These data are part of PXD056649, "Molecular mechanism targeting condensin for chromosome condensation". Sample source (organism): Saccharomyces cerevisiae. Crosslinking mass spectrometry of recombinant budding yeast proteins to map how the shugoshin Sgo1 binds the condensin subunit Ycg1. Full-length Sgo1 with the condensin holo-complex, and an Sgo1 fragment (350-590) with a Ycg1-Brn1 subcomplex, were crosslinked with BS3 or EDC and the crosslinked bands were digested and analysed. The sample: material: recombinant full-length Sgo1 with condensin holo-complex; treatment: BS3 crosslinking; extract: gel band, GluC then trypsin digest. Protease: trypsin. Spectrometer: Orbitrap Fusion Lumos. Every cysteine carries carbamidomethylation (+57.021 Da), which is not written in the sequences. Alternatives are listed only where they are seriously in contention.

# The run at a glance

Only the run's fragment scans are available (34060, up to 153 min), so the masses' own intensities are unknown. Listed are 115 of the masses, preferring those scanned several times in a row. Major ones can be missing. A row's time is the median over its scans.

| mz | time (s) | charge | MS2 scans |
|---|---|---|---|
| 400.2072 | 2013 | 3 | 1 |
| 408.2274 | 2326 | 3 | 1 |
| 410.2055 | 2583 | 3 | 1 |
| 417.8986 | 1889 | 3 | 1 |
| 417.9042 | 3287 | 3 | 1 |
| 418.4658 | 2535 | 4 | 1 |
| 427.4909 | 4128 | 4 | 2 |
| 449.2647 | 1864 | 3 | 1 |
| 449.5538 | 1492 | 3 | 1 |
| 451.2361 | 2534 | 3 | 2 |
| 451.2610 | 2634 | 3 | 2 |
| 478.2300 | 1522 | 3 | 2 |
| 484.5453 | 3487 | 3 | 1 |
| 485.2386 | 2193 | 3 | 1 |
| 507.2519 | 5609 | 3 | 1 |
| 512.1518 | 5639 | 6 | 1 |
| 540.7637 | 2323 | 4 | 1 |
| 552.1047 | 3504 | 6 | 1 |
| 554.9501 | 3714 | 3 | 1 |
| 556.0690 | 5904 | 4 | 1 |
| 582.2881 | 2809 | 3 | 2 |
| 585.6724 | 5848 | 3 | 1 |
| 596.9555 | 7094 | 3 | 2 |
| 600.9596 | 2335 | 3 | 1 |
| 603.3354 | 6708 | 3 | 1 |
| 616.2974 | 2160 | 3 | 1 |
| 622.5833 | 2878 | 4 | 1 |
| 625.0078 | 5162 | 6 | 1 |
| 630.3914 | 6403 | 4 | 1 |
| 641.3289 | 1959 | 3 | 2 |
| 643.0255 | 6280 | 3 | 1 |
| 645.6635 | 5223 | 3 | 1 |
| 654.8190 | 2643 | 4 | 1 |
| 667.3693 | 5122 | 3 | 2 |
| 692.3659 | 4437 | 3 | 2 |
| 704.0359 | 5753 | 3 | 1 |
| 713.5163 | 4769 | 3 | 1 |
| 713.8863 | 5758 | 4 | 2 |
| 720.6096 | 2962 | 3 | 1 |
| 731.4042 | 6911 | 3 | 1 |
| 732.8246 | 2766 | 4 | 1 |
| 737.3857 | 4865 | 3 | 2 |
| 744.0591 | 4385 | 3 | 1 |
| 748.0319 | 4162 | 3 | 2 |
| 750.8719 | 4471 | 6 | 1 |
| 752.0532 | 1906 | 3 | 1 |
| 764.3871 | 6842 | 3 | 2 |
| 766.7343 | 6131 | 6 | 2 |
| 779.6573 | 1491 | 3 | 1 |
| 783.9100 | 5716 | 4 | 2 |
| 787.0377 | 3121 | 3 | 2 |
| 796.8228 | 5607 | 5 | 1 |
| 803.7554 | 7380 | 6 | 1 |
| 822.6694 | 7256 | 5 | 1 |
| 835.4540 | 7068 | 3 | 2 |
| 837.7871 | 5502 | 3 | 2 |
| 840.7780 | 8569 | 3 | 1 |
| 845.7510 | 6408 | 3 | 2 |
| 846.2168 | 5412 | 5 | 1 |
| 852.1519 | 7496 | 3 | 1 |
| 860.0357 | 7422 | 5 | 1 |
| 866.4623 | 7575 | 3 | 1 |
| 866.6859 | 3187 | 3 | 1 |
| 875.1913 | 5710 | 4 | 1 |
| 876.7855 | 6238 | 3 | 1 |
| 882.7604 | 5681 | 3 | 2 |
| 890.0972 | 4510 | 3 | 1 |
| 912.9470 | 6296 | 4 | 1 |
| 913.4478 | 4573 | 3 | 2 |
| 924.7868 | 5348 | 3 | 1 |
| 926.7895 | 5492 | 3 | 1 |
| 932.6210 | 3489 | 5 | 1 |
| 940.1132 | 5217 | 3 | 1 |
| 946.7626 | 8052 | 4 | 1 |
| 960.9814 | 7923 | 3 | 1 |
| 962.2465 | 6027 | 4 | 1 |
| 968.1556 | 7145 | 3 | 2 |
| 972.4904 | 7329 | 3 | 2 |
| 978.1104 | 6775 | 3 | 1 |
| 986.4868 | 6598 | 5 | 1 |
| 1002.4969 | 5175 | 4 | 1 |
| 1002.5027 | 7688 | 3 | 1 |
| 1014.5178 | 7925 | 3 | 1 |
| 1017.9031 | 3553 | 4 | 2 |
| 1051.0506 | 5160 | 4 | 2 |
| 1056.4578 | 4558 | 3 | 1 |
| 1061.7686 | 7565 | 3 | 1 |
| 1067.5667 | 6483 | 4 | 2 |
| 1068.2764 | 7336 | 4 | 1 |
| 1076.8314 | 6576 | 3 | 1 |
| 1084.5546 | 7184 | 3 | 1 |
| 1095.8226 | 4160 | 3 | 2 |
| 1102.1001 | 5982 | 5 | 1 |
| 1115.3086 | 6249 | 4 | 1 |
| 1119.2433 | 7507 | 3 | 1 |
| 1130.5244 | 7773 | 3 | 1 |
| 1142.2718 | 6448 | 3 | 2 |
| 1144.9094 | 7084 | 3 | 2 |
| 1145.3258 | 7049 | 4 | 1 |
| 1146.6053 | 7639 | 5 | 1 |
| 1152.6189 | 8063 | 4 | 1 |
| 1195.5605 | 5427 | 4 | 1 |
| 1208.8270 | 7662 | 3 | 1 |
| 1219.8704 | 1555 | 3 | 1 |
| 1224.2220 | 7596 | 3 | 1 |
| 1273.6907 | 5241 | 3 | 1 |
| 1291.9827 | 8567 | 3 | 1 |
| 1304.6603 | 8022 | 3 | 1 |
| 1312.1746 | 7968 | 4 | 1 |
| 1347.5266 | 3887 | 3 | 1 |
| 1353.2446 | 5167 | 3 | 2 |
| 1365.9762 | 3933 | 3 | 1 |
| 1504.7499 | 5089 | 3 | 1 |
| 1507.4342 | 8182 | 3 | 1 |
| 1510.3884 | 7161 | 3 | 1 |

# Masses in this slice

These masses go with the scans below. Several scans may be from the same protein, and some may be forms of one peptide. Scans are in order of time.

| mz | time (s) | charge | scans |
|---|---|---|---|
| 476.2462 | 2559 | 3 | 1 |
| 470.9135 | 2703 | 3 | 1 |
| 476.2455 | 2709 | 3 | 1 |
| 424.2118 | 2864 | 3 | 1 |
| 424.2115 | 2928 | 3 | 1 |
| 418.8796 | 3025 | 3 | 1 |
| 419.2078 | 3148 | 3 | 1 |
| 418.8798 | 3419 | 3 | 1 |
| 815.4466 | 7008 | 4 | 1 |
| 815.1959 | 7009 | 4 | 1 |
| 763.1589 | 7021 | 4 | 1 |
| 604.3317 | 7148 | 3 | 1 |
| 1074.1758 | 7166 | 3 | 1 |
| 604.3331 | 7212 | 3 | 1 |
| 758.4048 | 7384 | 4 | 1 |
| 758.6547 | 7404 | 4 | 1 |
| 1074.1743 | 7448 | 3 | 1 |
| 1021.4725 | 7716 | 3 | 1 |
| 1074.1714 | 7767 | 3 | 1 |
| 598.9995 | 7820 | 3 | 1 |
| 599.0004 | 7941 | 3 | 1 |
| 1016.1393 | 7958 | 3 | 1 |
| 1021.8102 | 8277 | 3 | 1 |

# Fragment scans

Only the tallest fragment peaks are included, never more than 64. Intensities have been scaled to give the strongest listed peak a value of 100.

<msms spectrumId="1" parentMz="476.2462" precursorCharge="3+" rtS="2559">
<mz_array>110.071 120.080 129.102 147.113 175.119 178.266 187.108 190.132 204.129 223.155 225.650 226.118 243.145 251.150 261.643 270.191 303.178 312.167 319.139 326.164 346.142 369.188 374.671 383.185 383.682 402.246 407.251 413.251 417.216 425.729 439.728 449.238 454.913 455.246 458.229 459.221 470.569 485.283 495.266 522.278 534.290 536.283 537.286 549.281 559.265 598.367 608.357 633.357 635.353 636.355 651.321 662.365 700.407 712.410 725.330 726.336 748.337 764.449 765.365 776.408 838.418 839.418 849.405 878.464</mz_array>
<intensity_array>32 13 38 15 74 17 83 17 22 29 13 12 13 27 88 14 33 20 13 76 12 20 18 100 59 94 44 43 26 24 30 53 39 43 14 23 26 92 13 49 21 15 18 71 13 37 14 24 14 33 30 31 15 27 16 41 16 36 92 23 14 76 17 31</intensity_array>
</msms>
Fragment matches: 175.119 -> y1 +R | 303.178 -> y2 +Q | 402.246 -> y3 +V | 549.281 -> y4 +M[Oxidation] | 662.365 -> y5 +L | 776.408 -> y6 +N | 270.191 -> b2 +RL | 407.251 -> b3 +H | 204.129 -> b3(2+) | 522.278 -> b4 +D | 261.643 -> b4(2+) | 651.321 -> b5 +E | 326.164 -> b5(2+) | 765.365 -> b6 +N | 383.185 -> b6(2+) | 439.728 -> b7(2+) +L | 485.283 -> y4-64 | 598.367 -> y5-64 | 712.410 -> y6-64 | 748.337 -> b6-17 | 374.671 -> b6-17(2+) | 454.913 -> precursor-64(3+) | 470.569 -> precursor-17(3+) | 223.155 -> int. LH-28 | 251.150 -> int. LH | 110.071 -> immonium H | 455.246 -> precursor-64(3+)+i
Assignment: RLHDENLM[Oxidation]VQR
Match confidence: 0.99
From: Condensin complex subunit 1 (YCS4, Q06156)

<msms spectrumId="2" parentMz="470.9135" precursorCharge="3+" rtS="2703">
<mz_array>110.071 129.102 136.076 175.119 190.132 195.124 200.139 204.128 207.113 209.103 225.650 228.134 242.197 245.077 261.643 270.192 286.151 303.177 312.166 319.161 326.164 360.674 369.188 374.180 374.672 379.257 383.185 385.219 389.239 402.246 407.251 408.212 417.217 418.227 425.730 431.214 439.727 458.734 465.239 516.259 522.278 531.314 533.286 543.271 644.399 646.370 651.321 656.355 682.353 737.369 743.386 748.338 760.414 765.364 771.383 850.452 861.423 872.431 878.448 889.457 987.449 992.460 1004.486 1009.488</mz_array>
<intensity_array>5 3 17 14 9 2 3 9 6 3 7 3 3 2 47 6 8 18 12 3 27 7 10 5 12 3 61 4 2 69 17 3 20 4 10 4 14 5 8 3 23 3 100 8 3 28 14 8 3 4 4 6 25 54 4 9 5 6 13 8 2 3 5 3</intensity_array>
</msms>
Relative to scan 1, the neutral mass is about 16.00 Da lighter. Shared peaks include scan 1's b5, b5(2+), b6, b6(2+), b7(2+), y1, y2 and y3. Shifted by that mass: that scan's y4 to 533.286, y5 to 646.370, y6 to 760.414.
Fragment matches: 175.119 -> y1 +R | 303.177 -> y2 +Q | 402.246 -> y3 +V | 533.286 -> y4 +M | 646.370 -> y5 +L | 760.414 -> y6 +N | 889.457 -> y7 +E | 1004.486 -> y8 +D | 270.192 -> b2 +RL | 407.251 -> b3 +H | 204.128 -> b3(2+) | 522.278 -> b4 +D | 261.643 -> b4(2+) | 651.321 -> b5 +E | 326.164 -> b5(2+) | 765.364 -> b6 +N | 383.185 -> b6(2+) | 878.448 -> b7 +L | 439.727 -> b7(2+) | 1009.488 -> b8 +M | 286.151 -> y2-17 | 385.219 -> y3-17 | 516.259 -> y4-17 | 743.386 -> y6-17 | 872.431 -> y7-17 | 987.449 -> y8-17 | 389.239 -> b3-18 | 195.124 -> b3-18(2+) | 748.338 -> b6-17 | 374.180 -> b6-18(2+) | 374.672 -> b6-17(2+) | 861.423 -> b7-17 | 431.214 -> b7-17(2+) | 992.460 -> b8-17 | 242.197 -> a2 | 379.257 -> a3 | 737.369 -> a6 | 850.452 -> a7 | 465.239 -> precursor-17(3+) | 200.139 -> int. NL-28 | 228.134 -> int. NL | 245.077 -> int. DE | 110.071 -> immonium H
Assignment: RLHDENLMVQR
Match confidence: 0.99
From: Condensin complex subunit 1 (YCS4, Q06156)

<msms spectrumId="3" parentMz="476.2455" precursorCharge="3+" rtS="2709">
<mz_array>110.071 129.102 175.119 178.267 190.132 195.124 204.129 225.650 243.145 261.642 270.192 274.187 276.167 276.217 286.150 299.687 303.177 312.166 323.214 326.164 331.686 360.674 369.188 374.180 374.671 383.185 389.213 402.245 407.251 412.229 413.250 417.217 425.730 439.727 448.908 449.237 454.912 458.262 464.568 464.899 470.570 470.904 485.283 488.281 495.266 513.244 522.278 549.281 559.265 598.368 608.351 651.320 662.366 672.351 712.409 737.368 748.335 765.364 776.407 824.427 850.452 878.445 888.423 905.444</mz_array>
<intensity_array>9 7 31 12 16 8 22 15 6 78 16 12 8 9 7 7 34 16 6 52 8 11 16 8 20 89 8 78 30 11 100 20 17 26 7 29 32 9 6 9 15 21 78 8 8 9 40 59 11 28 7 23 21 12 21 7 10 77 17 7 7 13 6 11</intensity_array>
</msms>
The same precursor as scan 1, but 3 min later. The peaks in common include scan 1's b6(2+), b7(2+), y1, y2, y3, y4, y5 and y6.
Fragment matches: 175.119 -> y1 +R | 303.177 -> y2 +Q | 402.245 -> y3 +V | 549.281 -> y4 +M[Oxidation] | 662.366 -> y5 +L | 331.686 -> y5(2+) | 776.407 -> y6 +N | 905.444 -> y7 +E | 270.192 -> b2 +RL | 407.251 -> b3 +H | 204.129 -> b3(2+) | 522.278 -> b4 +D | 261.642 -> b4(2+) | 651.320 -> b5 +E | 326.164 -> b5(2+) | 765.364 -> b6 +N | 383.185 -> b6(2+) | 878.445 -> b7 +L | 439.727 -> b7(2+) | 513.244 -> b8(2+) +M[Oxidation] | 286.150 -> y2-17 | 485.283 -> y4-64 | 598.368 -> y5-64 | 299.687 -> y5-64(2+) | 712.409 -> y6-64 | 888.423 -> y7-17 | 195.124 -> b3-18(2+) | 748.335 -> b6-17 | 374.180 -> b6-18(2+) | 374.671 -> b6-17(2+) | 737.368 -> a6 | 850.452 -> a7 | 454.912 -> precursor-64(3+) | 470.570 -> precursor-17(3+) | 110.071 -> immonium H | 470.904 -> precursor-17(3+)+i
Assignment: RLHDENLM[Oxidation]VQR
Match confidence: 0.99
From: Condensin complex subunit 1 (YCS4, Q06156)

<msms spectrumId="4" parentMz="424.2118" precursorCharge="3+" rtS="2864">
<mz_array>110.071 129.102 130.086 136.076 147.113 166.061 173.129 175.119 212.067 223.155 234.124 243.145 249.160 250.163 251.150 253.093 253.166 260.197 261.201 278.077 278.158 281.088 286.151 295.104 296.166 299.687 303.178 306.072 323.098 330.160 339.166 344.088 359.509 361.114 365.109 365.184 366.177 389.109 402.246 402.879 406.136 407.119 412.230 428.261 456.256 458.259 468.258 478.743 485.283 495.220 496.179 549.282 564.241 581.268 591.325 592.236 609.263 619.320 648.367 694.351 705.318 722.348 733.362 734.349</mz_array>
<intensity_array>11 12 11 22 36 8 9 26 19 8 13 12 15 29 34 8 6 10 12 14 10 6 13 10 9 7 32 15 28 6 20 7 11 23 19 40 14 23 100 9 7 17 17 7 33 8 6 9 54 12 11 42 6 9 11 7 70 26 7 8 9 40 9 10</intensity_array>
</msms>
Relative to scan 3, this peptide measures about 156.10 Da lighter. Recurring here: that scan's y1, y2, y3 and y4. Moved by the same mass: that scan's b3 to 251.150 (b2 here), b4 to 366.177 (b3 here), b5 to 495.220 (b4 here), b6 to 609.263 (b5 here), b7 to 722.348 (b6 here).
Fragment matches: 175.119 -> y1 +R | 303.178 -> y2 +Q | 402.246 -> y3 +V | 549.282 -> y4 +M[Oxidation] | 251.150 -> b2 +LH | 366.177 -> b3 +D | 495.220 -> b4 +E | 609.263 -> b5 +N | 722.348 -> b6 +L | 286.151 -> y2-17 | 485.283 -> y4-64 | 592.236 -> b5-17 | 705.318 -> b6-17 | 223.155 -> a2 | 581.268 -> a5 | 694.351 -> a6 | 402.879 -> precursor-64(3+) | 496.179 -> int. HDEN | 110.071 -> immonium H
Assignment: LHDENLM[Oxidation]VQR
Match confidence: 0.99
From: Condensin complex subunit 1 (YCS4, Q06156)

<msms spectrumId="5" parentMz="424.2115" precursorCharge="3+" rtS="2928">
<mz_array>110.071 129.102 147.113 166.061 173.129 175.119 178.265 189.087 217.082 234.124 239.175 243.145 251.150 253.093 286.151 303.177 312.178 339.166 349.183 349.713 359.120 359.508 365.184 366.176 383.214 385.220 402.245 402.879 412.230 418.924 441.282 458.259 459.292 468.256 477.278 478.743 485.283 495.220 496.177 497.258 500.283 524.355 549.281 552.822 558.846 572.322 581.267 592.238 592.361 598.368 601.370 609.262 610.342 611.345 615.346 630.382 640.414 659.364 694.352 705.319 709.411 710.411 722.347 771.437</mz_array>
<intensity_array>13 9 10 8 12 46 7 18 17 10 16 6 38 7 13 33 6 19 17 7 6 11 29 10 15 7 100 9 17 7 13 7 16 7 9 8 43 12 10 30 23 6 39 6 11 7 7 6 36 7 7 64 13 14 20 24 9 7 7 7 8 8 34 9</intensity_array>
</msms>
The same precursor as scan 4. Recurring here: scan 4's b3, b4, b5, b6, y1, y2, y3 and y4.
Fragment matches: 175.119 -> y1 +R | 303.177 -> y2 +Q | 402.245 -> y3 +V | 549.281 -> y4 +M[Oxidation] | 251.150 -> b2 +LH | 366.176 -> b3 +D | 495.220 -> b4 +E | 609.262 -> b5 +N | 722.347 -> b6 +L | 286.151 -> y2-17 | 385.220 -> y3-17 | 485.283 -> y4-64 | 598.368 -> y5-64 | 592.238 -> b5-17 | 705.319 -> b6-17 | 581.267 -> a5 | 694.352 -> a6 | 402.879 -> precursor-64(3+) | 253.093 -> int. HD | 359.120 -> int. DEN | 496.177 -> int. HDEN | 110.071 -> immonium H
Assignment: LHDENLM[Oxidation]VQR
Match confidence: 0.99
From: Condensin complex subunit 1 (YCS4, Q06156)

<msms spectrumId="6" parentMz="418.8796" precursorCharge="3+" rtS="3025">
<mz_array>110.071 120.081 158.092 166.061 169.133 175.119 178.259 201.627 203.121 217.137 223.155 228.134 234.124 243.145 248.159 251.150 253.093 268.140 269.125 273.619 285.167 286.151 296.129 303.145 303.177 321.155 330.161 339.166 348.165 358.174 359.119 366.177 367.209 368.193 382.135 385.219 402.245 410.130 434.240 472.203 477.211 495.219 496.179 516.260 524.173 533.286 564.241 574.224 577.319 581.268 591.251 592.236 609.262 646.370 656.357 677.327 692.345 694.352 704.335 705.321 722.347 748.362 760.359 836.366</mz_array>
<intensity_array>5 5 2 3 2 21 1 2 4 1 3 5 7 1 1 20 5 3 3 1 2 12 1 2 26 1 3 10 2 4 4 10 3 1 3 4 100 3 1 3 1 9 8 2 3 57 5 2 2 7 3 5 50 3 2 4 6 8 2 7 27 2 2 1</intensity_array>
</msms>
Compared with scan 5, the neutral mass is about 16.00 Da lighter. Recurring here: scan 5's b2, b3, b4, b5, b6, y1, y2 and y3. Moved by the same mass: that scan's y4 to 533.286.
Fragment matches: 175.119 -> y1 +R | 303.177 -> y2 +Q | 402.245 -> y3 +V | 201.627 -> y3(2+) | 533.286 -> y4 +M | 646.370 -> y5 +L | 251.150 -> b2 +LH | 366.177 -> b3 +D | 495.219 -> b4 +E | 609.262 -> b5 +N | 722.347 -> b6 +L | 158.092 -> y1-17 | 285.167 -> y2-18 | 286.151 -> y2-17 | 385.219 -> y3-17 | 516.260 -> y4-17 | 348.165 -> b3-18 | 477.211 -> b4-18 | 591.251 -> b5-18 | 592.236 -> b5-17 | 296.129 -> b5-18(2+) | 704.335 -> b6-18 | 705.321 -> b6-17 | 836.366 -> b7-17 | 223.155 -> a2 | 581.268 -> a5 | 694.352 -> a6 | 228.134 -> int. NL | 253.093 -> int. HD | 359.119 -> int. DEN | 382.135 -> int. HDE | 472.203 -> int. DENL | 496.179 -> int. HDEN | 110.071 -> immonium H
Assignment: LHDENLMVQR
Match confidence: 0.99
From: Condensin complex subunit 1 (YCS4, Q06156)

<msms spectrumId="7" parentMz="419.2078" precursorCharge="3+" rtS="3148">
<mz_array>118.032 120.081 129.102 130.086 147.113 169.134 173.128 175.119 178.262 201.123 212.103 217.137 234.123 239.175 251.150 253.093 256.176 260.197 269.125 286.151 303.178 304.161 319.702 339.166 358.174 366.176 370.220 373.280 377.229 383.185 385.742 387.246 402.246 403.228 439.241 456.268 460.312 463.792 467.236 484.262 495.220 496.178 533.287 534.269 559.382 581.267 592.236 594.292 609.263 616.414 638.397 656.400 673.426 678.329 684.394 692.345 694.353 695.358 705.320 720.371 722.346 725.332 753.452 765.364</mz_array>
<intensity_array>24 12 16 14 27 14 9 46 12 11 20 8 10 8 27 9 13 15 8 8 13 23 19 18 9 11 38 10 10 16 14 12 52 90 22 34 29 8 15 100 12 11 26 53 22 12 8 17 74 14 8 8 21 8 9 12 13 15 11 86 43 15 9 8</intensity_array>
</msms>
Against scan 6, the neutral mass is about 0.98 Da heavier. The peaks in common include that scan's b2, b3, b4, b5, b6 and y1. Moved by the same mass: scan 6's y2 to 304.161, y3 to 403.228, y4 to 534.269.
Fragment matches: 175.119 -> y1 +R | 304.161 -> y2 +Q[Deamidated] | 403.228 -> y3 +V | 534.269 -> y4 +M | 251.150 -> b2 +LH | 366.176 -> b3 +D | 495.220 -> b4 +E | 609.263 -> b5 +N | 722.346 -> b6 +L | 286.151 -> y2-18 | 592.236 -> b5-17 | 705.320 -> b6-17 | 581.267 -> a5 | 694.353 -> a6 | 496.178 -> int. HDEN
Assignment: LHDENLMVQ[Deamidated]R
Match confidence: 0.90
From: Condensin complex subunit 1 (YCS4, Q06156)

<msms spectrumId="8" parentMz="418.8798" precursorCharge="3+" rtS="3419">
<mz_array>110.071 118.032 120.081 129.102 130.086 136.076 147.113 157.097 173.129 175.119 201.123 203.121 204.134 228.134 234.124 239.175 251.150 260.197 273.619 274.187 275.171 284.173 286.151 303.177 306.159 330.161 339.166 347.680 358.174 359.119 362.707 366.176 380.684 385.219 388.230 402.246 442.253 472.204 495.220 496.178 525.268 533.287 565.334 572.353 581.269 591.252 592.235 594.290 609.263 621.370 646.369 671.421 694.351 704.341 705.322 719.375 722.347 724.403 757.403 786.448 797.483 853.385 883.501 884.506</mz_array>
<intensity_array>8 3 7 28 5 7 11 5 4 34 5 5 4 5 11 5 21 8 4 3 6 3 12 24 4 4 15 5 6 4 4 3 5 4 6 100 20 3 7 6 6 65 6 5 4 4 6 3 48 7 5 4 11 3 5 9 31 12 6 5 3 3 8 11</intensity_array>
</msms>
Same precursor as scan 6, but 7 min later. Recurring here: that scan's b4, b5, b6, y1, y2, y3, y4 and y5.
Fragment matches: 175.119 -> y1 +R | 303.177 -> y2 +Q | 402.246 -> y3 +V | 533.287 -> y4 +M | 646.369 -> y5 +L | 251.150 -> b2 +LH | 366.176 -> b3 +D | 495.220 -> b4 +E | 609.263 -> b5 +N | 722.347 -> b6 +L | 853.385 -> b7 +M | 286.151 -> y2-17 | 385.219 -> y3-17 | 591.252 -> b5-18 | 592.235 -> b5-17 | 704.341 -> b6-18 | 705.322 -> b6-17 | 581.269 -> a5 | 694.351 -> a6 | 228.134 -> int. NL | 359.119 -> int. DEN | 472.204 -> int. DENL | 496.178 -> int. HDEN | 110.071 -> immonium H
Assignment: LHDENLMVQR
Match confidence: 0.99
From: Condensin complex subunit 1 (YCS4, Q06156)

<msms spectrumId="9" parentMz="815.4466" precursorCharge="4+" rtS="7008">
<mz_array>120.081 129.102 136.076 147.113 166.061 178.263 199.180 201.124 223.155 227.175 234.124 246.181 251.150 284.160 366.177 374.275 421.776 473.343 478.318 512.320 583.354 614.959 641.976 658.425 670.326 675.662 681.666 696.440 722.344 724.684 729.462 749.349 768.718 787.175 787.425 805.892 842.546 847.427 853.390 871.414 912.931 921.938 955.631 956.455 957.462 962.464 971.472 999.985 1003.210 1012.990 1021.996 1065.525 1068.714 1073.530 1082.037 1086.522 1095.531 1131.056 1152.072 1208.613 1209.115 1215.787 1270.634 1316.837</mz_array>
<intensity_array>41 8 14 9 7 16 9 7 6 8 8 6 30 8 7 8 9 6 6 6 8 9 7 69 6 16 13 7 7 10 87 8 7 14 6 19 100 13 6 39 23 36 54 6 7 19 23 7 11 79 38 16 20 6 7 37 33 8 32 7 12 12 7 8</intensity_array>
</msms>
Fragment matches: 147.113 -> y1 +K | 246.181 -> y2 +V | 374.275 -> y3 +K | 473.343 -> y4 +V | 658.425 -> y6 +GQ | 729.462 -> y7 +A | 842.546 -> y8 +L | 421.776 -> y8(2+) | 955.631 -> y9 +I | 478.318 -> y9(2+) | 1068.714 -> y10 +L | 1215.787 -> y11 +F | 1316.837 -> y12 +T | 1003.210 -> y26(3+) | 251.150 -> b2 +LH | 366.177 -> b3 +D | 722.344 -> b6 +ENL | 853.390 -> b7 +M | 749.349 -> b12(2+) | 805.892 -> b13(2+) +L | 871.414 -> b14(2+) +M | 921.938 -> b15(2+) +T | 614.959 -> b15(3+) | 971.472 -> b16(2+) +V | 1021.996 -> b17(2+) +T | 681.666 -> b17(3+) | 1095.531 -> b18(2+) +F | 1152.072 -> b19(2+) +L | 1208.613 -> b20(2+) +I | 129.102 -> y1-18 | 912.931 -> b15-18(2+) | 962.464 -> b16-18(2+) | 1012.990 -> b17-18(2+) | 1086.522 -> b18-18(2+) | 223.155 -> a2 | 199.180 -> int. LI-28 | 201.124 -> int. TV | 227.175 -> int. LI | 120.081 -> immonium F | 1209.115 -> b20(2+)+i
Assignment: LHDENLMVQRTCLMTVTFLILAGQVKVK via the M+1 peak
Match confidence: 0.99
From: Condensin complex subunit 1 (YCS4, Q06156)

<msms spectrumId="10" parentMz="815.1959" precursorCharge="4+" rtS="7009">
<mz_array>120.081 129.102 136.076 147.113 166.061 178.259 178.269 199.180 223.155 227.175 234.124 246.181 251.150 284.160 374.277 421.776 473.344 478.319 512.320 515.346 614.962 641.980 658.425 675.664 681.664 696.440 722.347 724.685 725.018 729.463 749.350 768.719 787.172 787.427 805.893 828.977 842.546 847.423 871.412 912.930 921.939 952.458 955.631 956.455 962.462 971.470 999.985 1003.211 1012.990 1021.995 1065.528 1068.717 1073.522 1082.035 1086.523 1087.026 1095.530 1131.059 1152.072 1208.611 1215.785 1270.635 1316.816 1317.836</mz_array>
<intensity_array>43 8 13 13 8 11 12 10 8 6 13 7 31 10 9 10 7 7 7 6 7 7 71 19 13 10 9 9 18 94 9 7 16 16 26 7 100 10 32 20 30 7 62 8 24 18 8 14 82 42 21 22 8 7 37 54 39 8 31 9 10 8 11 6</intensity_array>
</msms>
Fragment matches: 147.113 -> y1 +K | 246.181 -> y2 +V | 374.277 -> y3 +K | 473.344 -> y4 +V | 658.425 -> y6 +GQ | 729.463 -> y7 +A | 842.546 -> y8 +L | 421.776 -> y8(2+) | 955.631 -> y9 +I | 478.319 -> y9(2+) | 1068.717 -> y10 +L | 1215.785 -> y11 +F | 1003.211 -> y26(3+) | 251.150 -> b2 +LH | 722.347 -> b6 | 952.458 -> b8 +MV | 749.350 -> b12(2+) | 805.893 -> b13(2+) +L | 871.412 -> b14(2+) +M | 921.939 -> b15(2+) +T | 614.962 -> b15(3+) | 971.470 -> b16(2+) +V | 1021.995 -> b17(2+) +T | 681.664 -> b17(3+) | 1095.530 -> b18(2+) +F | 1152.072 -> b19(2+) +L | 1208.611 -> b20(2+) +I | 129.102 -> y1-18 | 912.930 -> b15-18(2+) | 962.462 -> b16-18(2+) | 1012.990 -> b17-18(2+) | 1086.523 -> b18-18(2+) | 1087.026 -> b18-17(2+) | 223.155 -> a2 | 199.180 -> int. LI-28 | 227.175 -> int. LI | 120.081 -> immonium F
Assignment: LHDENLMVQRTCLMTVTFLILAGQVKVK
Match confidence: 0.99
From: Condensin complex subunit 1 (YCS4, Q06156)

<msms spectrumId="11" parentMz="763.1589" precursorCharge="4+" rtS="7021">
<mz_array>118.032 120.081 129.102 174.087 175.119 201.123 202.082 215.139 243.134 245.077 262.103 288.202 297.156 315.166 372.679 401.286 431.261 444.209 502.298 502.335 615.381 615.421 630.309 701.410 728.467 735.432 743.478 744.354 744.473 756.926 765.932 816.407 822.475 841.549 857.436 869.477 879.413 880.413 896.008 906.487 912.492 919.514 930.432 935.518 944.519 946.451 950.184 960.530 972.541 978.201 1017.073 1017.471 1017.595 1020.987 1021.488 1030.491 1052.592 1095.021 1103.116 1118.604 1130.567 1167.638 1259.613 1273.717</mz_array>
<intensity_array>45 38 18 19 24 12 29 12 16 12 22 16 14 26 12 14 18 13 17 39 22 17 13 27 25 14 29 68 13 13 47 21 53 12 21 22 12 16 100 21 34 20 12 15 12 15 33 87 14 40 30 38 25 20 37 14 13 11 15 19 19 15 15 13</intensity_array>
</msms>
Fragment matches: 431.261 -> y4 | 502.298 -> y5 +A | 615.381 -> y6 +L | 728.467 -> y7 +I | 841.549 -> y8 +L | 879.413 -> b14(2+) | 129.102 -> y1-18 | 1020.987 -> b17-18(2+) | 1095.021 -> b18-17(2+) | 120.081 -> immonium F | 1021.488 -> b17-18(2+)+i
Assignment: LHDENLM[Oxidation]VQRTCLMTVTFLILAGQVK via the M+3 peak
Match confidence: 0.35
Not ruled out: LHDENLMVQRTCLM[Oxidation]TVTFLILAGQVK via the M+3 peak, 0.20
From: Condensin complex subunit 1 (YCS4, Q06156), if the peptide is right

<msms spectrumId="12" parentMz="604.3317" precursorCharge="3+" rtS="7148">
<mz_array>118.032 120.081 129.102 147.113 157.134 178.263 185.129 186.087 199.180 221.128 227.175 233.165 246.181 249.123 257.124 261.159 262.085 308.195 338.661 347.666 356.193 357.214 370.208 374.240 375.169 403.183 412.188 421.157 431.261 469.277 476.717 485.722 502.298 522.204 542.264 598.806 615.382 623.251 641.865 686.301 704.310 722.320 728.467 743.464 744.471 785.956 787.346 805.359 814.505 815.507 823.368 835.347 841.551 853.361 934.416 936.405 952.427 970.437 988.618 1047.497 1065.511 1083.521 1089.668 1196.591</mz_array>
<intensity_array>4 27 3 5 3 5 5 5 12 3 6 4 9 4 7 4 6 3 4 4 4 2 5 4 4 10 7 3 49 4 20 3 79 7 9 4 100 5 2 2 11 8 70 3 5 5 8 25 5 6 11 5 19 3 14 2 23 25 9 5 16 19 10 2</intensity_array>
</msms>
Fragment matches: 147.113 -> y1 +K | 246.181 -> y2 +V | 374.240 -> y3 +Q | 431.261 -> y4 +G | 502.298 -> y5 +A | 615.382 -> y6 +L | 308.195 -> y6(2+) | 728.467 -> y7 +I | 841.551 -> y8 +L | 988.618 -> y9 +F | 1089.668 -> y10 +T | 262.085 -> b2 +TC | 375.169 -> b3 +L | 522.204 -> b4 +M[Oxidation] | 623.251 -> b5 +T | 722.320 -> b6 +V | 823.368 -> b7 +T | 970.437 -> b8 +F | 1083.521 -> b9 +L | 129.102 -> y1-18 | 357.214 -> y3-17 | 704.310 -> b6-18 | 805.359 -> b7-18 | 952.427 -> b8-18 | 1065.511 -> b9-18 | 157.134 -> int. LA-28 | 185.129 -> int. LA | 186.087 -> int. GQ | 199.180 -> int. LI-28 | 221.128 -> int. TF-28 | 227.175 -> int. LI | 233.165 -> int. FL-28 | 249.123 -> int. TF | 257.124 -> int. AGQ | 261.159 -> int. FL | 356.193 -> int. AGQV | 370.208 -> int. LAGQ | 421.157 -> int. CLM[Oxidation] | 120.081 -> immonium F
Assignment: TCLM[Oxidation]TVTFLILAGQVK
Match confidence: 0.99
From: Condensin complex subunit 1 (YCS4, Q06156)

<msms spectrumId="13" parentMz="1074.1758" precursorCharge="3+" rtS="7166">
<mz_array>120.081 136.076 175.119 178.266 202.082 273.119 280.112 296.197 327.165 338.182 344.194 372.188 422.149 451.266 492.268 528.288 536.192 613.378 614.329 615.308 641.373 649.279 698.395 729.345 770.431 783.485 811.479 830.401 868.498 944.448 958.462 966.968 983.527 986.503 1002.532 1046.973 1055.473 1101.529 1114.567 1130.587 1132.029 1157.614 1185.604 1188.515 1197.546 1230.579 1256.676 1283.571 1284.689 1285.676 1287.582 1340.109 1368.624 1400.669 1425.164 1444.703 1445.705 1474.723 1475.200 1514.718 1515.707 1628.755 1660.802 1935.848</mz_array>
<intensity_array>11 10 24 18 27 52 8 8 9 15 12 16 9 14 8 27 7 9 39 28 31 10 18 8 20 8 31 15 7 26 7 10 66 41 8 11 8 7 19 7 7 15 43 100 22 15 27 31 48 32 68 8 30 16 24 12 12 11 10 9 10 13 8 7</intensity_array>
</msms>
Fragment matches: 175.119 -> y1 +R | 770.431 -> y5 | 986.503 -> y7 +TD | 1101.529 -> y8 +N[Deamidated] | 1230.579 -> y9 +E | 1046.973 -> y16(2+) | 1132.029 -> y18(2+) +AV | 1197.546 -> y19(2+) +M | 1283.571 -> y21(2+) +GD | 1340.109 -> y22(2+) +L | 1368.624 -> y23(2+) +G | 1425.164 -> y24(2+) +L | 202.082 -> b2 +SN | 273.119 -> b3 +A | 372.188 -> b4 +V | 958.462 -> b10 | 344.194 -> a4 | 422.149 -> int. CFN | 536.192 -> int. CFNN | 120.081 -> immonium F | 136.076 -> immonium Y
Assignment: SNAVLGLGDMAVCFNNLVDEN[Deamidated]TDYLYRR
Match confidence: 0.95
From: Condensin complex subunit 1 (YCS4, Q06156)

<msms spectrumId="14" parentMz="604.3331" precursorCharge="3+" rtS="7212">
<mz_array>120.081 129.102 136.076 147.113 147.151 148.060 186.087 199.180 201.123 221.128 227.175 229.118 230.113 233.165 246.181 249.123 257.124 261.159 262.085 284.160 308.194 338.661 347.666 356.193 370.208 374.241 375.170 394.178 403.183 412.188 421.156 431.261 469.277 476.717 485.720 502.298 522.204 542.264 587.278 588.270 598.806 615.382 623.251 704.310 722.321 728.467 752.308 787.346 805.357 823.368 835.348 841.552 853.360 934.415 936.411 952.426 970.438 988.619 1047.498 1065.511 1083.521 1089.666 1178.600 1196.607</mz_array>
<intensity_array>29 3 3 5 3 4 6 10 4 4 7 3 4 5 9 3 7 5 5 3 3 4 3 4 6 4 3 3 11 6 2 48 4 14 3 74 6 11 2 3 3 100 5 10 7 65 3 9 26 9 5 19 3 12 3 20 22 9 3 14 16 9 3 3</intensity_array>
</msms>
Same precursor as scan 12. Shared peaks include scan 12's y4, y5, y6, y6(2+), y7, y8, y9 and y10.
Fragment matches: 147.113 -> y1 +K | 246.181 -> y2 +V | 374.241 -> y3 +Q | 431.261 -> y4 +G | 502.298 -> y5 +A | 615.382 -> y6 +L | 308.194 -> y6(2+) | 728.467 -> y7 +I | 841.552 -> y8 +L | 988.619 -> y9 +F | 1089.666 -> y10 +T | 262.085 -> b2 +TC | 375.170 -> b3 +L | 522.204 -> b4 +M[Oxidation] | 623.251 -> b5 +T | 722.321 -> b6 +V | 823.368 -> b7 +T | 970.438 -> b8 +F | 1083.521 -> b9 +L | 1196.607 -> b10 +I | 129.102 -> y1-18 | 704.310 -> b6-18 | 805.357 -> b7-18 | 952.426 -> b8-18 | 1065.511 -> b9-18 | 1178.600 -> b10-18 | 186.087 -> int. GQ | 199.180 -> int. LI-28 | 201.123 -> int. TV | 221.128 -> int. TF-28 | 227.175 -> int. LI | 233.165 -> int. FL-28 | 249.123 -> int. TF | 257.124 -> int. AGQ | 261.159 -> int. FL | 356.193 -> int. AGQV | 370.208 -> int. LAGQ | 421.156 -> int. CLM[Oxidation] | 120.081 -> immonium F
Assignment: TCLM[Oxidation]TVTFLILAGQVK
Match confidence: 0.99
From: Condensin complex subunit 1 (YCS4, Q06156)

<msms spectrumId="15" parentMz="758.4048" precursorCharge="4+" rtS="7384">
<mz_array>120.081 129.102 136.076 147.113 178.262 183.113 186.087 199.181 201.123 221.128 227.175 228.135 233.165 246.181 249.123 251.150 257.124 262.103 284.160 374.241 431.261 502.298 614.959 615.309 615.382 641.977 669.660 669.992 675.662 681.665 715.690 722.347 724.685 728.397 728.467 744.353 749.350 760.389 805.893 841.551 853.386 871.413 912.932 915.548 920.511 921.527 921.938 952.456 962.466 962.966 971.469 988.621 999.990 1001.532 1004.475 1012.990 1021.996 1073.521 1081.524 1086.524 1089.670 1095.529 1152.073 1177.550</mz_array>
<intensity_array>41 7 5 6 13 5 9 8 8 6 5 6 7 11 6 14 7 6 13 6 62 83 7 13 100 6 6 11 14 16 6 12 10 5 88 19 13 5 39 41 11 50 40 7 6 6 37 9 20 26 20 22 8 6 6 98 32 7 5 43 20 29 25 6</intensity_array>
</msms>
Relative to scan 10, the neutral mass is about 227.16 Da lighter. Shared peaks include scan 10's b15(3+), b16(2+), b17(2+), b17(3+), b18(2+), b19(2+), y1 and y2. Shifted by that mass: that scan's y6 to 431.261 (y4 here), y7 to 502.298 (y5 here), y8 to 615.382 (y6 here), y9 to 728.467 (y7 here), y10 to 841.551 (y8 here).
Fragment matches: 147.113 -> y1 +K | 246.181 -> y2 +V | 374.241 -> y3 +Q | 431.261 -> y4 +G | 502.298 -> y5 +A | 615.382 -> y6 +L | 728.467 -> y7 +I | 841.551 -> y8 +L | 988.621 -> y9 +F | 1089.670 -> y10 +T | 251.150 -> b2 +LH | 722.347 -> b6 | 853.386 -> b7 +M | 952.456 -> b8 +V | 749.350 -> b12(2+) | 805.893 -> b13(2+) +L | 871.413 -> b14(2+) +M | 921.938 -> b15(2+) +T | 614.959 -> b15(3+) | 971.469 -> b16(2+) +V | 1021.996 -> b17(2+) +T | 681.665 -> b17(3+) | 1095.529 -> b18(2+) +F | 1152.073 -> b19(2+) +L | 129.102 -> y1-18 | 912.932 -> b15-18(2+) | 962.466 -> b16-18(2+) | 962.966 -> b16-17(2+) | 1012.990 -> b17-18(2+) | 1086.524 -> b18-18(2+) | 183.113 -> int. TV-18 | 186.087 -> int. GQ | 199.181 -> int. LI-28 | 201.123 -> int. TV | 221.128 -> int. TF-28 | 227.175 -> int. LI | 228.135 -> int. NL | 249.123 -> int. TF | 257.124 -> int. AGQ | 120.081 -> immonium F
Assignment: LHDENLMVQRTCLMTVTFLILAGQVK
Match confidence: 0.99
From: Condensin complex subunit 1 (YCS4, Q06156)

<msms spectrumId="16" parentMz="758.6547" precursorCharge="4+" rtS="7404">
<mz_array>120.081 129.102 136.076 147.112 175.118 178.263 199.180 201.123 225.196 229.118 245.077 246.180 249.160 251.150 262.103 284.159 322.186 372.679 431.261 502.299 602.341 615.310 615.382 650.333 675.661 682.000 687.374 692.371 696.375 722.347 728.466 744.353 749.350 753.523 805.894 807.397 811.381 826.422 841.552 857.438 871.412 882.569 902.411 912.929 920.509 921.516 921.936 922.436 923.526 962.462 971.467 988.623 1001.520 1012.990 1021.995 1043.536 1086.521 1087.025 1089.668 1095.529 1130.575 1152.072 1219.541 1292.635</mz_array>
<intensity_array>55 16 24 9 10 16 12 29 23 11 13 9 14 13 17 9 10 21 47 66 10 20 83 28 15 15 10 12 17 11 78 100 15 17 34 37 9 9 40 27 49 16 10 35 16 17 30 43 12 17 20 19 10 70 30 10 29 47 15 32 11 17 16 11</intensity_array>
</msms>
Fragment matches: 147.112 -> y1 +K | 246.180 -> y2 +V | 431.261 -> y4 +GQ | 502.299 -> y5 +A | 615.382 -> y6 +L | 728.466 -> y7 +I | 841.552 -> y8 +L | 988.623 -> y9 +F | 1089.668 -> y10 +T | 251.150 -> b2 +LH | 722.347 -> b6 | 749.350 -> b12(2+) | 805.894 -> b13(2+) +L | 871.412 -> b14(2+) +M | 921.936 -> b15(2+) +T | 971.467 -> b16(2+) +V | 1021.995 -> b17(2+) +T | 1095.529 -> b18(2+) +F | 1152.072 -> b19(2+) +L | 129.102 -> y1-18 | 912.929 -> b15-18(2+) | 962.462 -> b16-18(2+) | 1012.990 -> b17-18(2+) | 1086.521 -> b18-18(2+) | 1087.025 -> b18-17(2+) | 201.123 -> int. TV | 245.077 -> int. DE | 120.081 -> immonium F | 922.436 -> b15(2+)+i
Assignment: LHDENLMVQRTCLMTVTFLILAGQVK via the M+1 peak
Match confidence: 0.99
From: Condensin complex subunit 1 (YCS4, Q06156)

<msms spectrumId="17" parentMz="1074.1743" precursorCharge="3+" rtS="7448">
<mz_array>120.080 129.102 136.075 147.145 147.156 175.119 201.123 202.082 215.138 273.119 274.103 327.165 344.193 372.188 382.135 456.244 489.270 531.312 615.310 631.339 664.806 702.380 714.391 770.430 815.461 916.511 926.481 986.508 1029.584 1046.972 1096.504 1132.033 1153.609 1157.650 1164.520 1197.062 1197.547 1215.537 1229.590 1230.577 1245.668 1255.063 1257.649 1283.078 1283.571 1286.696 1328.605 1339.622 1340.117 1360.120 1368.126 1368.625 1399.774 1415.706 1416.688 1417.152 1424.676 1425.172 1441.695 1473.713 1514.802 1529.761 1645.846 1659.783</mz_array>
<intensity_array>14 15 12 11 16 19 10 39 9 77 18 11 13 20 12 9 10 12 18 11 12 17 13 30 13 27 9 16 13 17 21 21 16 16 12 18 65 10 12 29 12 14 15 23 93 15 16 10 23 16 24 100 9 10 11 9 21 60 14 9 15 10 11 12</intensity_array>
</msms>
Fragment matches: 175.119 -> y1 +R | 770.430 -> y5 | 986.508 -> y7 +TD | 1230.577 -> y9 +EN[Deamidated] | 1046.972 -> y16(2+) | 1096.504 -> y17(2+) +V | 1132.033 -> y18(2+) +A | 1197.547 -> y19(2+) +M | 1255.063 -> y20(2+) +D | 1283.571 -> y21(2+) +G | 1340.117 -> y22(2+) +L | 1368.625 -> y23(2+) +G | 1425.172 -> y24(2+) +L | 202.082 -> b2 +SN | 273.119 -> b3 +A | 372.188 -> b4 +V | 1360.120 -> y23-17(2+) | 344.193 -> a4 | 120.080 -> immonium F | 136.075 -> immonium Y
Assignment: SNAVLGLGDMAVCFNNLVDEN[Deamidated]TDYLYRR
Match confidence: 0.40
Not ruled out: SNAVLGLGDMAVCFNN[Deamidated]LVDENTDYLYRR, 0.30; SNAVLGLGDMAVCFN[Deamidated]NLVDENTDYLYRR, 0.25
From: Condensin complex subunit 1 (YCS4, Q06156)

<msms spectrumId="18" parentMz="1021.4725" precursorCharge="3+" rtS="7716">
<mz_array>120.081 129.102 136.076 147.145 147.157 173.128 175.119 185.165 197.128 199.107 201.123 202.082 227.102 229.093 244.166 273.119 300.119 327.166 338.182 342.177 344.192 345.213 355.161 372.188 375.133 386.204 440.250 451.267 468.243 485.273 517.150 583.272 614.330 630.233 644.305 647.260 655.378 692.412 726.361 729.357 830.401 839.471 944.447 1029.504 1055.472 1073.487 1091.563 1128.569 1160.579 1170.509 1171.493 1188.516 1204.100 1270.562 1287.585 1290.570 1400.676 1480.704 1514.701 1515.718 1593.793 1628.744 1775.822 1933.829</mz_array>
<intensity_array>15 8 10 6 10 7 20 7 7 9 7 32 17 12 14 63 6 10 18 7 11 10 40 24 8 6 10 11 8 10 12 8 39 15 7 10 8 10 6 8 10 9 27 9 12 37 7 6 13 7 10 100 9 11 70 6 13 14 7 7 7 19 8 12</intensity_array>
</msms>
Fragment matches: none
Assignment: no confident match

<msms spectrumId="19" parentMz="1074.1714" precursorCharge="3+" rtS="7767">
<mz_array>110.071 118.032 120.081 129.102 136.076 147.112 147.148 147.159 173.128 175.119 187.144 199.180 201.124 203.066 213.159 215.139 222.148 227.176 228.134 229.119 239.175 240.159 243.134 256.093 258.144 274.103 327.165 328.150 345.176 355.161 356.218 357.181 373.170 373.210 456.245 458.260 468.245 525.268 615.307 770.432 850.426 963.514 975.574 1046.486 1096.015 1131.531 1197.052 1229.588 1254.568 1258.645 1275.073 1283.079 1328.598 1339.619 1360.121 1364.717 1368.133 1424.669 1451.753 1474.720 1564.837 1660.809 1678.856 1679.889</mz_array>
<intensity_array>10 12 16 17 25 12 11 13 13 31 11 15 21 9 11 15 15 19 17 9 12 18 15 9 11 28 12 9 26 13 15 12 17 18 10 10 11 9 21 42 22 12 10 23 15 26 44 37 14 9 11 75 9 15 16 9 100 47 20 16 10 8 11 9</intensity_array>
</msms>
Fragment matches: 175.119 -> y1 +R | 770.432 -> y5 | 1229.588 -> y9 | 1046.486 -> y16(2+) | 1096.015 -> y17(2+) +V | 1131.531 -> y18(2+) +A | 1197.052 -> y19(2+) +M | 1254.568 -> y20(2+) +D | 1283.079 -> y21(2+) +G | 1339.619 -> y22(2+) +L | 1368.133 -> y23(2+) +G | 1424.669 -> y24(2+) +L | 203.066 -> b2 +SN[Deamidated] | 274.103 -> b3 +A | 373.170 -> b4 +V | 256.093 -> b3-18 | 355.161 -> b4-18 | 468.245 -> b5-18 | 525.268 -> b6-18 | 345.176 -> a4 | 213.159 -> int. VL | 228.134 -> int. NL | 120.081 -> immonium F | 136.076 -> immonium Y
Assignment: SN[Deamidated]AVLGLGDMAVCFNNLVDENTDYLYRR
Match confidence: 0.98
From: Condensin complex subunit 1 (YCS4, Q06156)

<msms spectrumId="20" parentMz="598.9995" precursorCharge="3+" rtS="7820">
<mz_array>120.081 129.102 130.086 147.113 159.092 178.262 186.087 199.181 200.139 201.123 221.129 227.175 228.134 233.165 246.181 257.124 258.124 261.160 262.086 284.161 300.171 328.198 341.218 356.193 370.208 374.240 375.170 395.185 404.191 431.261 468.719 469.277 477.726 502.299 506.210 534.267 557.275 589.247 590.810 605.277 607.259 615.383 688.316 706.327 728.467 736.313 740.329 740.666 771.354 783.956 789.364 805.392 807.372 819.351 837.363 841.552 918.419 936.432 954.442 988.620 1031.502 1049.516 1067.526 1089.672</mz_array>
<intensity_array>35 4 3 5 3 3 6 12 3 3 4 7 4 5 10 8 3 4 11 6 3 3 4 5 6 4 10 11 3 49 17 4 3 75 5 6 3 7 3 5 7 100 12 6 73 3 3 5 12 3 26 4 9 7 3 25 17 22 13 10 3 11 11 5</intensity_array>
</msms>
Against scan 12, this peptide measures about 16.00 Da lighter. Recurring here: scan 12's y3, y4, y5, y6, y7, y8, y9 and y10. Shifted by that mass: scan 12's b4 to 506.210, b5 to 607.259, b6 to 706.327, b7 to 807.372, b8 to 954.442.
Fragment matches: 147.113 -> y1 +K | 246.181 -> y2 +V | 374.240 -> y3 +Q | 431.261 -> y4 +G | 502.299 -> y5 +A | 615.383 -> y6 +L | 728.467 -> y7 +I | 841.552 -> y8 +L | 988.620 -> y9 +F | 1089.672 -> y10 +T | 262.086 -> b2 +TC | 375.170 -> b3 +L | 506.210 -> b4 +M | 607.259 -> b5 +T | 706.327 -> b6 +V | 807.372 -> b7 +T | 954.442 -> b8 +F | 1067.526 -> b9 +L | 129.102 -> y1-18 | 130.086 -> y1-17 | 589.247 -> b5-18 | 688.316 -> b6-18 | 789.364 -> b7-18 | 936.432 -> b8-18 | 1049.516 -> b9-18 | 186.087 -> int. GQ | 199.181 -> int. LI-28 | 200.139 -> int. QV-28 | 201.123 -> int. TV | 227.175 -> int. LI | 228.134 -> int. QV | 233.165 -> int. FL-28 | 257.124 -> int. AGQ | 261.160 -> int. FL | 356.193 -> int. AGQV | 370.208 -> int. LAGQ | 120.081 -> immonium F
Assignment: TCLMTVTFLILAGQVK
Match confidence: 0.99
From: Condensin complex subunit 1 (YCS4, Q06156)

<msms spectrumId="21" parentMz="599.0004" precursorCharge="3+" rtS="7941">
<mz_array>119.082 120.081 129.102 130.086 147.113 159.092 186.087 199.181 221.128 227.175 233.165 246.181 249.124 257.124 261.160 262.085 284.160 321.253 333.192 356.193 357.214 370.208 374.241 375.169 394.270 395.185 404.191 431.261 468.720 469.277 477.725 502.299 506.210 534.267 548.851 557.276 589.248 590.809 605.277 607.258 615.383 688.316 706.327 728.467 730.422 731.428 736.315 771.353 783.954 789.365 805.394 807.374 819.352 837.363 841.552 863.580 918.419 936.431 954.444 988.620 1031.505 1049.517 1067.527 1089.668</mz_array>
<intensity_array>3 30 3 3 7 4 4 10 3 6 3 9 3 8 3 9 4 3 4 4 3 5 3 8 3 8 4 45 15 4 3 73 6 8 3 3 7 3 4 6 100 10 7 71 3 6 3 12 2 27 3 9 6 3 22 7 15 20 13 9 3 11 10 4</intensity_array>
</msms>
The same precursor as scan 20, but 2 min later. The peaks in common include scan 20's y3, y4, y5, y6, y7, y8, y9 and y10.
Fragment matches: 147.113 -> y1 +K | 246.181 -> y2 +V | 374.241 -> y3 +Q | 431.261 -> y4 +G | 502.299 -> y5 +A | 615.383 -> y6 +L | 728.467 -> y7 +I | 841.552 -> y8 +L | 988.620 -> y9 +F | 1089.668 -> y10 +T | 262.085 -> b2 +TC | 375.169 -> b3 +L | 506.210 -> b4 +M | 607.258 -> b5 +T | 706.327 -> b6 +V | 807.374 -> b7 +T | 954.444 -> b8 +F | 1067.527 -> b9 +L | 129.102 -> y1-18 | 130.086 -> y1-17 | 357.214 -> y3-17 | 589.248 -> b5-18 | 688.316 -> b6-18 | 789.365 -> b7-18 | 936.431 -> b8-18 | 1049.517 -> b9-18 | 186.087 -> int. GQ | 199.181 -> int. LI-28 | 221.128 -> int. TF-28 | 227.175 -> int. LI | 233.165 -> int. FL-28 | 249.124 -> int. TF | 257.124 -> int. AGQ | 261.160 -> int. FL | 356.193 -> int. AGQV | 370.208 -> int. LAGQ | 120.081 -> immonium F
Assignment: TCLMTVTFLILAGQVK
Match confidence: 0.99
From: Condensin complex subunit 1 (YCS4, Q06156)

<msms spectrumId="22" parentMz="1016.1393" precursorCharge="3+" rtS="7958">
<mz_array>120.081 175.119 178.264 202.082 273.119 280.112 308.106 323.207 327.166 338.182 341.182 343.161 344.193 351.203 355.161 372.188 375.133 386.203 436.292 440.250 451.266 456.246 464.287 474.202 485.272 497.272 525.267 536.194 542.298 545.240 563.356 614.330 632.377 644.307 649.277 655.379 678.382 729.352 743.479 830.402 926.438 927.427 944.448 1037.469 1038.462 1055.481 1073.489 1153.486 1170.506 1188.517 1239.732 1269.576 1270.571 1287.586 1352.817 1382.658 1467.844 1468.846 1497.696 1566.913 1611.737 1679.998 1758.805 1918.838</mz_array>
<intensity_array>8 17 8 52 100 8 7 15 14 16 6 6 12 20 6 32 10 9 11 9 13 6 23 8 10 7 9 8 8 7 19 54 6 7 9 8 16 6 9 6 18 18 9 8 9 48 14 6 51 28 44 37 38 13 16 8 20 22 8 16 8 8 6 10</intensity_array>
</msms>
Compared with scan 13, this peptide measures about 174.11 Da lighter. Shared peaks include that scan's b2, b3, b4 and y1.
Fragment matches: 175.119 -> y1 +R | 338.182 -> y2 +Y | 451.266 -> y3 +L | 614.330 -> y4 +Y | 729.352 -> y5 +D | 830.402 -> y6 +T | 944.448 -> y7 +N | 1073.489 -> y8 +E | 1188.517 -> y9 +D | 1287.586 -> y10 +V | 1497.696 -> y12 +N[Ammonia-loss]L | 1611.737 -> y13 +N | 1758.805 -> y14 +F | 1918.838 -> y15 +C | 202.082 -> b2 +SN | 273.119 -> b3 +A | 372.188 -> b4 +V | 485.272 -> b5 +L | 542.298 -> b6 +G | 655.379 -> b7 +L | 926.438 -> y7-18 | 927.427 -> y7-17 | 1055.481 -> y8-18 | 1170.506 -> y9-18 | 1269.576 -> y10-18 | 1382.658 -> y11-18 | 355.161 -> b4-17 | 525.267 -> b6-17 | 344.193 -> a4 | 280.112 -> int. CF-28 | 308.106 -> int. CF | 343.161 -> int. GLGD | 375.133 -> int. GDMA | 120.081 -> immonium F | 1270.571 -> y10-18+i
Assignment: SNAVLGLGDMAVCFNN[Ammonia-loss]LVDENTDYLYR
Match confidence: 0.50
Not ruled out: SNAVLGLGDMAVCFN[Ammonia-loss]NLVDENTDYLYR, 0.20
From: Condensin complex subunit 1 (YCS4, Q06156), if the peptide is right

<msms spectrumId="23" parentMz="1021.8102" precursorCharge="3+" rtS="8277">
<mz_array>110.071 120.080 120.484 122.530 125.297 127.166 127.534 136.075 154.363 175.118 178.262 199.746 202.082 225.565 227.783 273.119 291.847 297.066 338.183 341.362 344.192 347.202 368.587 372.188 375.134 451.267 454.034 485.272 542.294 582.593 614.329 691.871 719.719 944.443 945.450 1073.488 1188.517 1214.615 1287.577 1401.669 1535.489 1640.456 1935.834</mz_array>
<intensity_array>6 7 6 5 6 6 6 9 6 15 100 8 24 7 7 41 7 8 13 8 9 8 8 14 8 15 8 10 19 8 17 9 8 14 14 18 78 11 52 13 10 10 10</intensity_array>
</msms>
Relative to scan 13, this peptide measures about 157.10 Da lighter. The peaks in common include that scan's b2, b3, b4 and y1. Moved by the same mass: scan 13's y8 to 944.443 (y7 here), y9 to 1073.488 (y8 here).
Fragment matches: 175.118 -> y1 +R | 338.183 -> y2 +Y | 451.267 -> y3 +L | 614.329 -> y4 +Y | 944.443 -> y7 +NTD | 1073.488 -> y8 +E | 1188.517 -> y9 +D | 1287.577 -> y10 +V | 1935.834 -> y15 | 202.082 -> b2 +SN | 273.119 -> b3 +A | 372.188 -> b4 +V | 485.272 -> b5 +L | 542.294 -> b6 +G | 344.192 -> a4 | 375.134 -> int. GDMA | 120.080 -> immonium F | 136.075 -> immonium Y | 945.450 -> y7+i
Assignment: SNAVLGLGDMAVCFNNLVDENTDYLYR
Match confidence: 0.99
From: Condensin complex subunit 1 (YCS4, Q06156)

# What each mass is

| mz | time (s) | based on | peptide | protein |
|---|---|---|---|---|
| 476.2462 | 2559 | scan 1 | RLHDENLM[Oxidation]VQR | YCS4 |
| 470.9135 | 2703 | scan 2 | RLHDENLMVQR | YCS4 |
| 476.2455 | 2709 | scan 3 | RLHDENLM[Oxidation]VQR | YCS4 |
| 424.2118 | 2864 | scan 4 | LHDENLM[Oxidation]VQR | YCS4 |
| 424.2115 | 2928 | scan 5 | LHDENLM[Oxidation]VQR | YCS4 |
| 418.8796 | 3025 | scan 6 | LHDENLMVQR | YCS4 |
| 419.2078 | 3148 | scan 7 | LHDENLMVQ[Deamidated]R | YCS4 |
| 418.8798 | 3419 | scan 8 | LHDENLMVQR | YCS4 |
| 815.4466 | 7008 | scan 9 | LHDENLMVQRTCLMTVTFLILAGQVKVK via the M+1 peak | YCS4 |
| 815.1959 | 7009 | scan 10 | LHDENLMVQRTCLMTVTFLILAGQVKVK | YCS4 |
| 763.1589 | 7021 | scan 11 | LHDENLM[Oxidation]VQRTCLMTVTFLILAGQVK via the M+3 peak (only a guess) | YCS4, if the peptide is right |
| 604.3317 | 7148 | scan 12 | TCLM[Oxidation]TVTFLILAGQVK | YCS4 |
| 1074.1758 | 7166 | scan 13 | SNAVLGLGDMAVCFNNLVDEN[Deamidated]TDYLYRR | YCS4 |
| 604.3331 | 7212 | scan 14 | TCLM[Oxidation]TVTFLILAGQVK | YCS4 |
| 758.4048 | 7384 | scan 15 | LHDENLMVQRTCLMTVTFLILAGQVK | YCS4 |
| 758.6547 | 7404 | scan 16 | LHDENLMVQRTCLMTVTFLILAGQVK via the M+1 peak | YCS4 |
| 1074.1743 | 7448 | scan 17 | SNAVLGLGDMAVCFNNLVDEN[Deamidated]TDYLYRR (site uncertain) | YCS4 |
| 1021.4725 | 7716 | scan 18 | unlabelled | - |
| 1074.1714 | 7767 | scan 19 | SN[Deamidated]AVLGLGDMAVCFNNLVDENTDYLYRR | YCS4 |
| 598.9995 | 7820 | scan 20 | TCLMTVTFLILAGQVK | YCS4 |
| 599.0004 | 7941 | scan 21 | TCLMTVTFLILAGQVK | YCS4 |
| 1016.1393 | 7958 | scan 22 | SNAVLGLGDMAVCFNN[Ammonia-loss]LVDENTDYLYR (uncertain) | YCS4, if the peptide is right |
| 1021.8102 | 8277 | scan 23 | SNAVLGLGDMAVCFNNLVDENTDYLYR | YCS4 |

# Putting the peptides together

- Scans 1, 2, 3, 4, 5, 6, 7, 8, 9, 10, 12, 13, 14, 15, 16, 17, 19, 20, 21 and 23: 7 peptides of Condensin complex subunit 1 (YCS4, Q06156). These scans cover residues 995-1050 of its 1176 residues. Scans 11 and 22 may belong here too.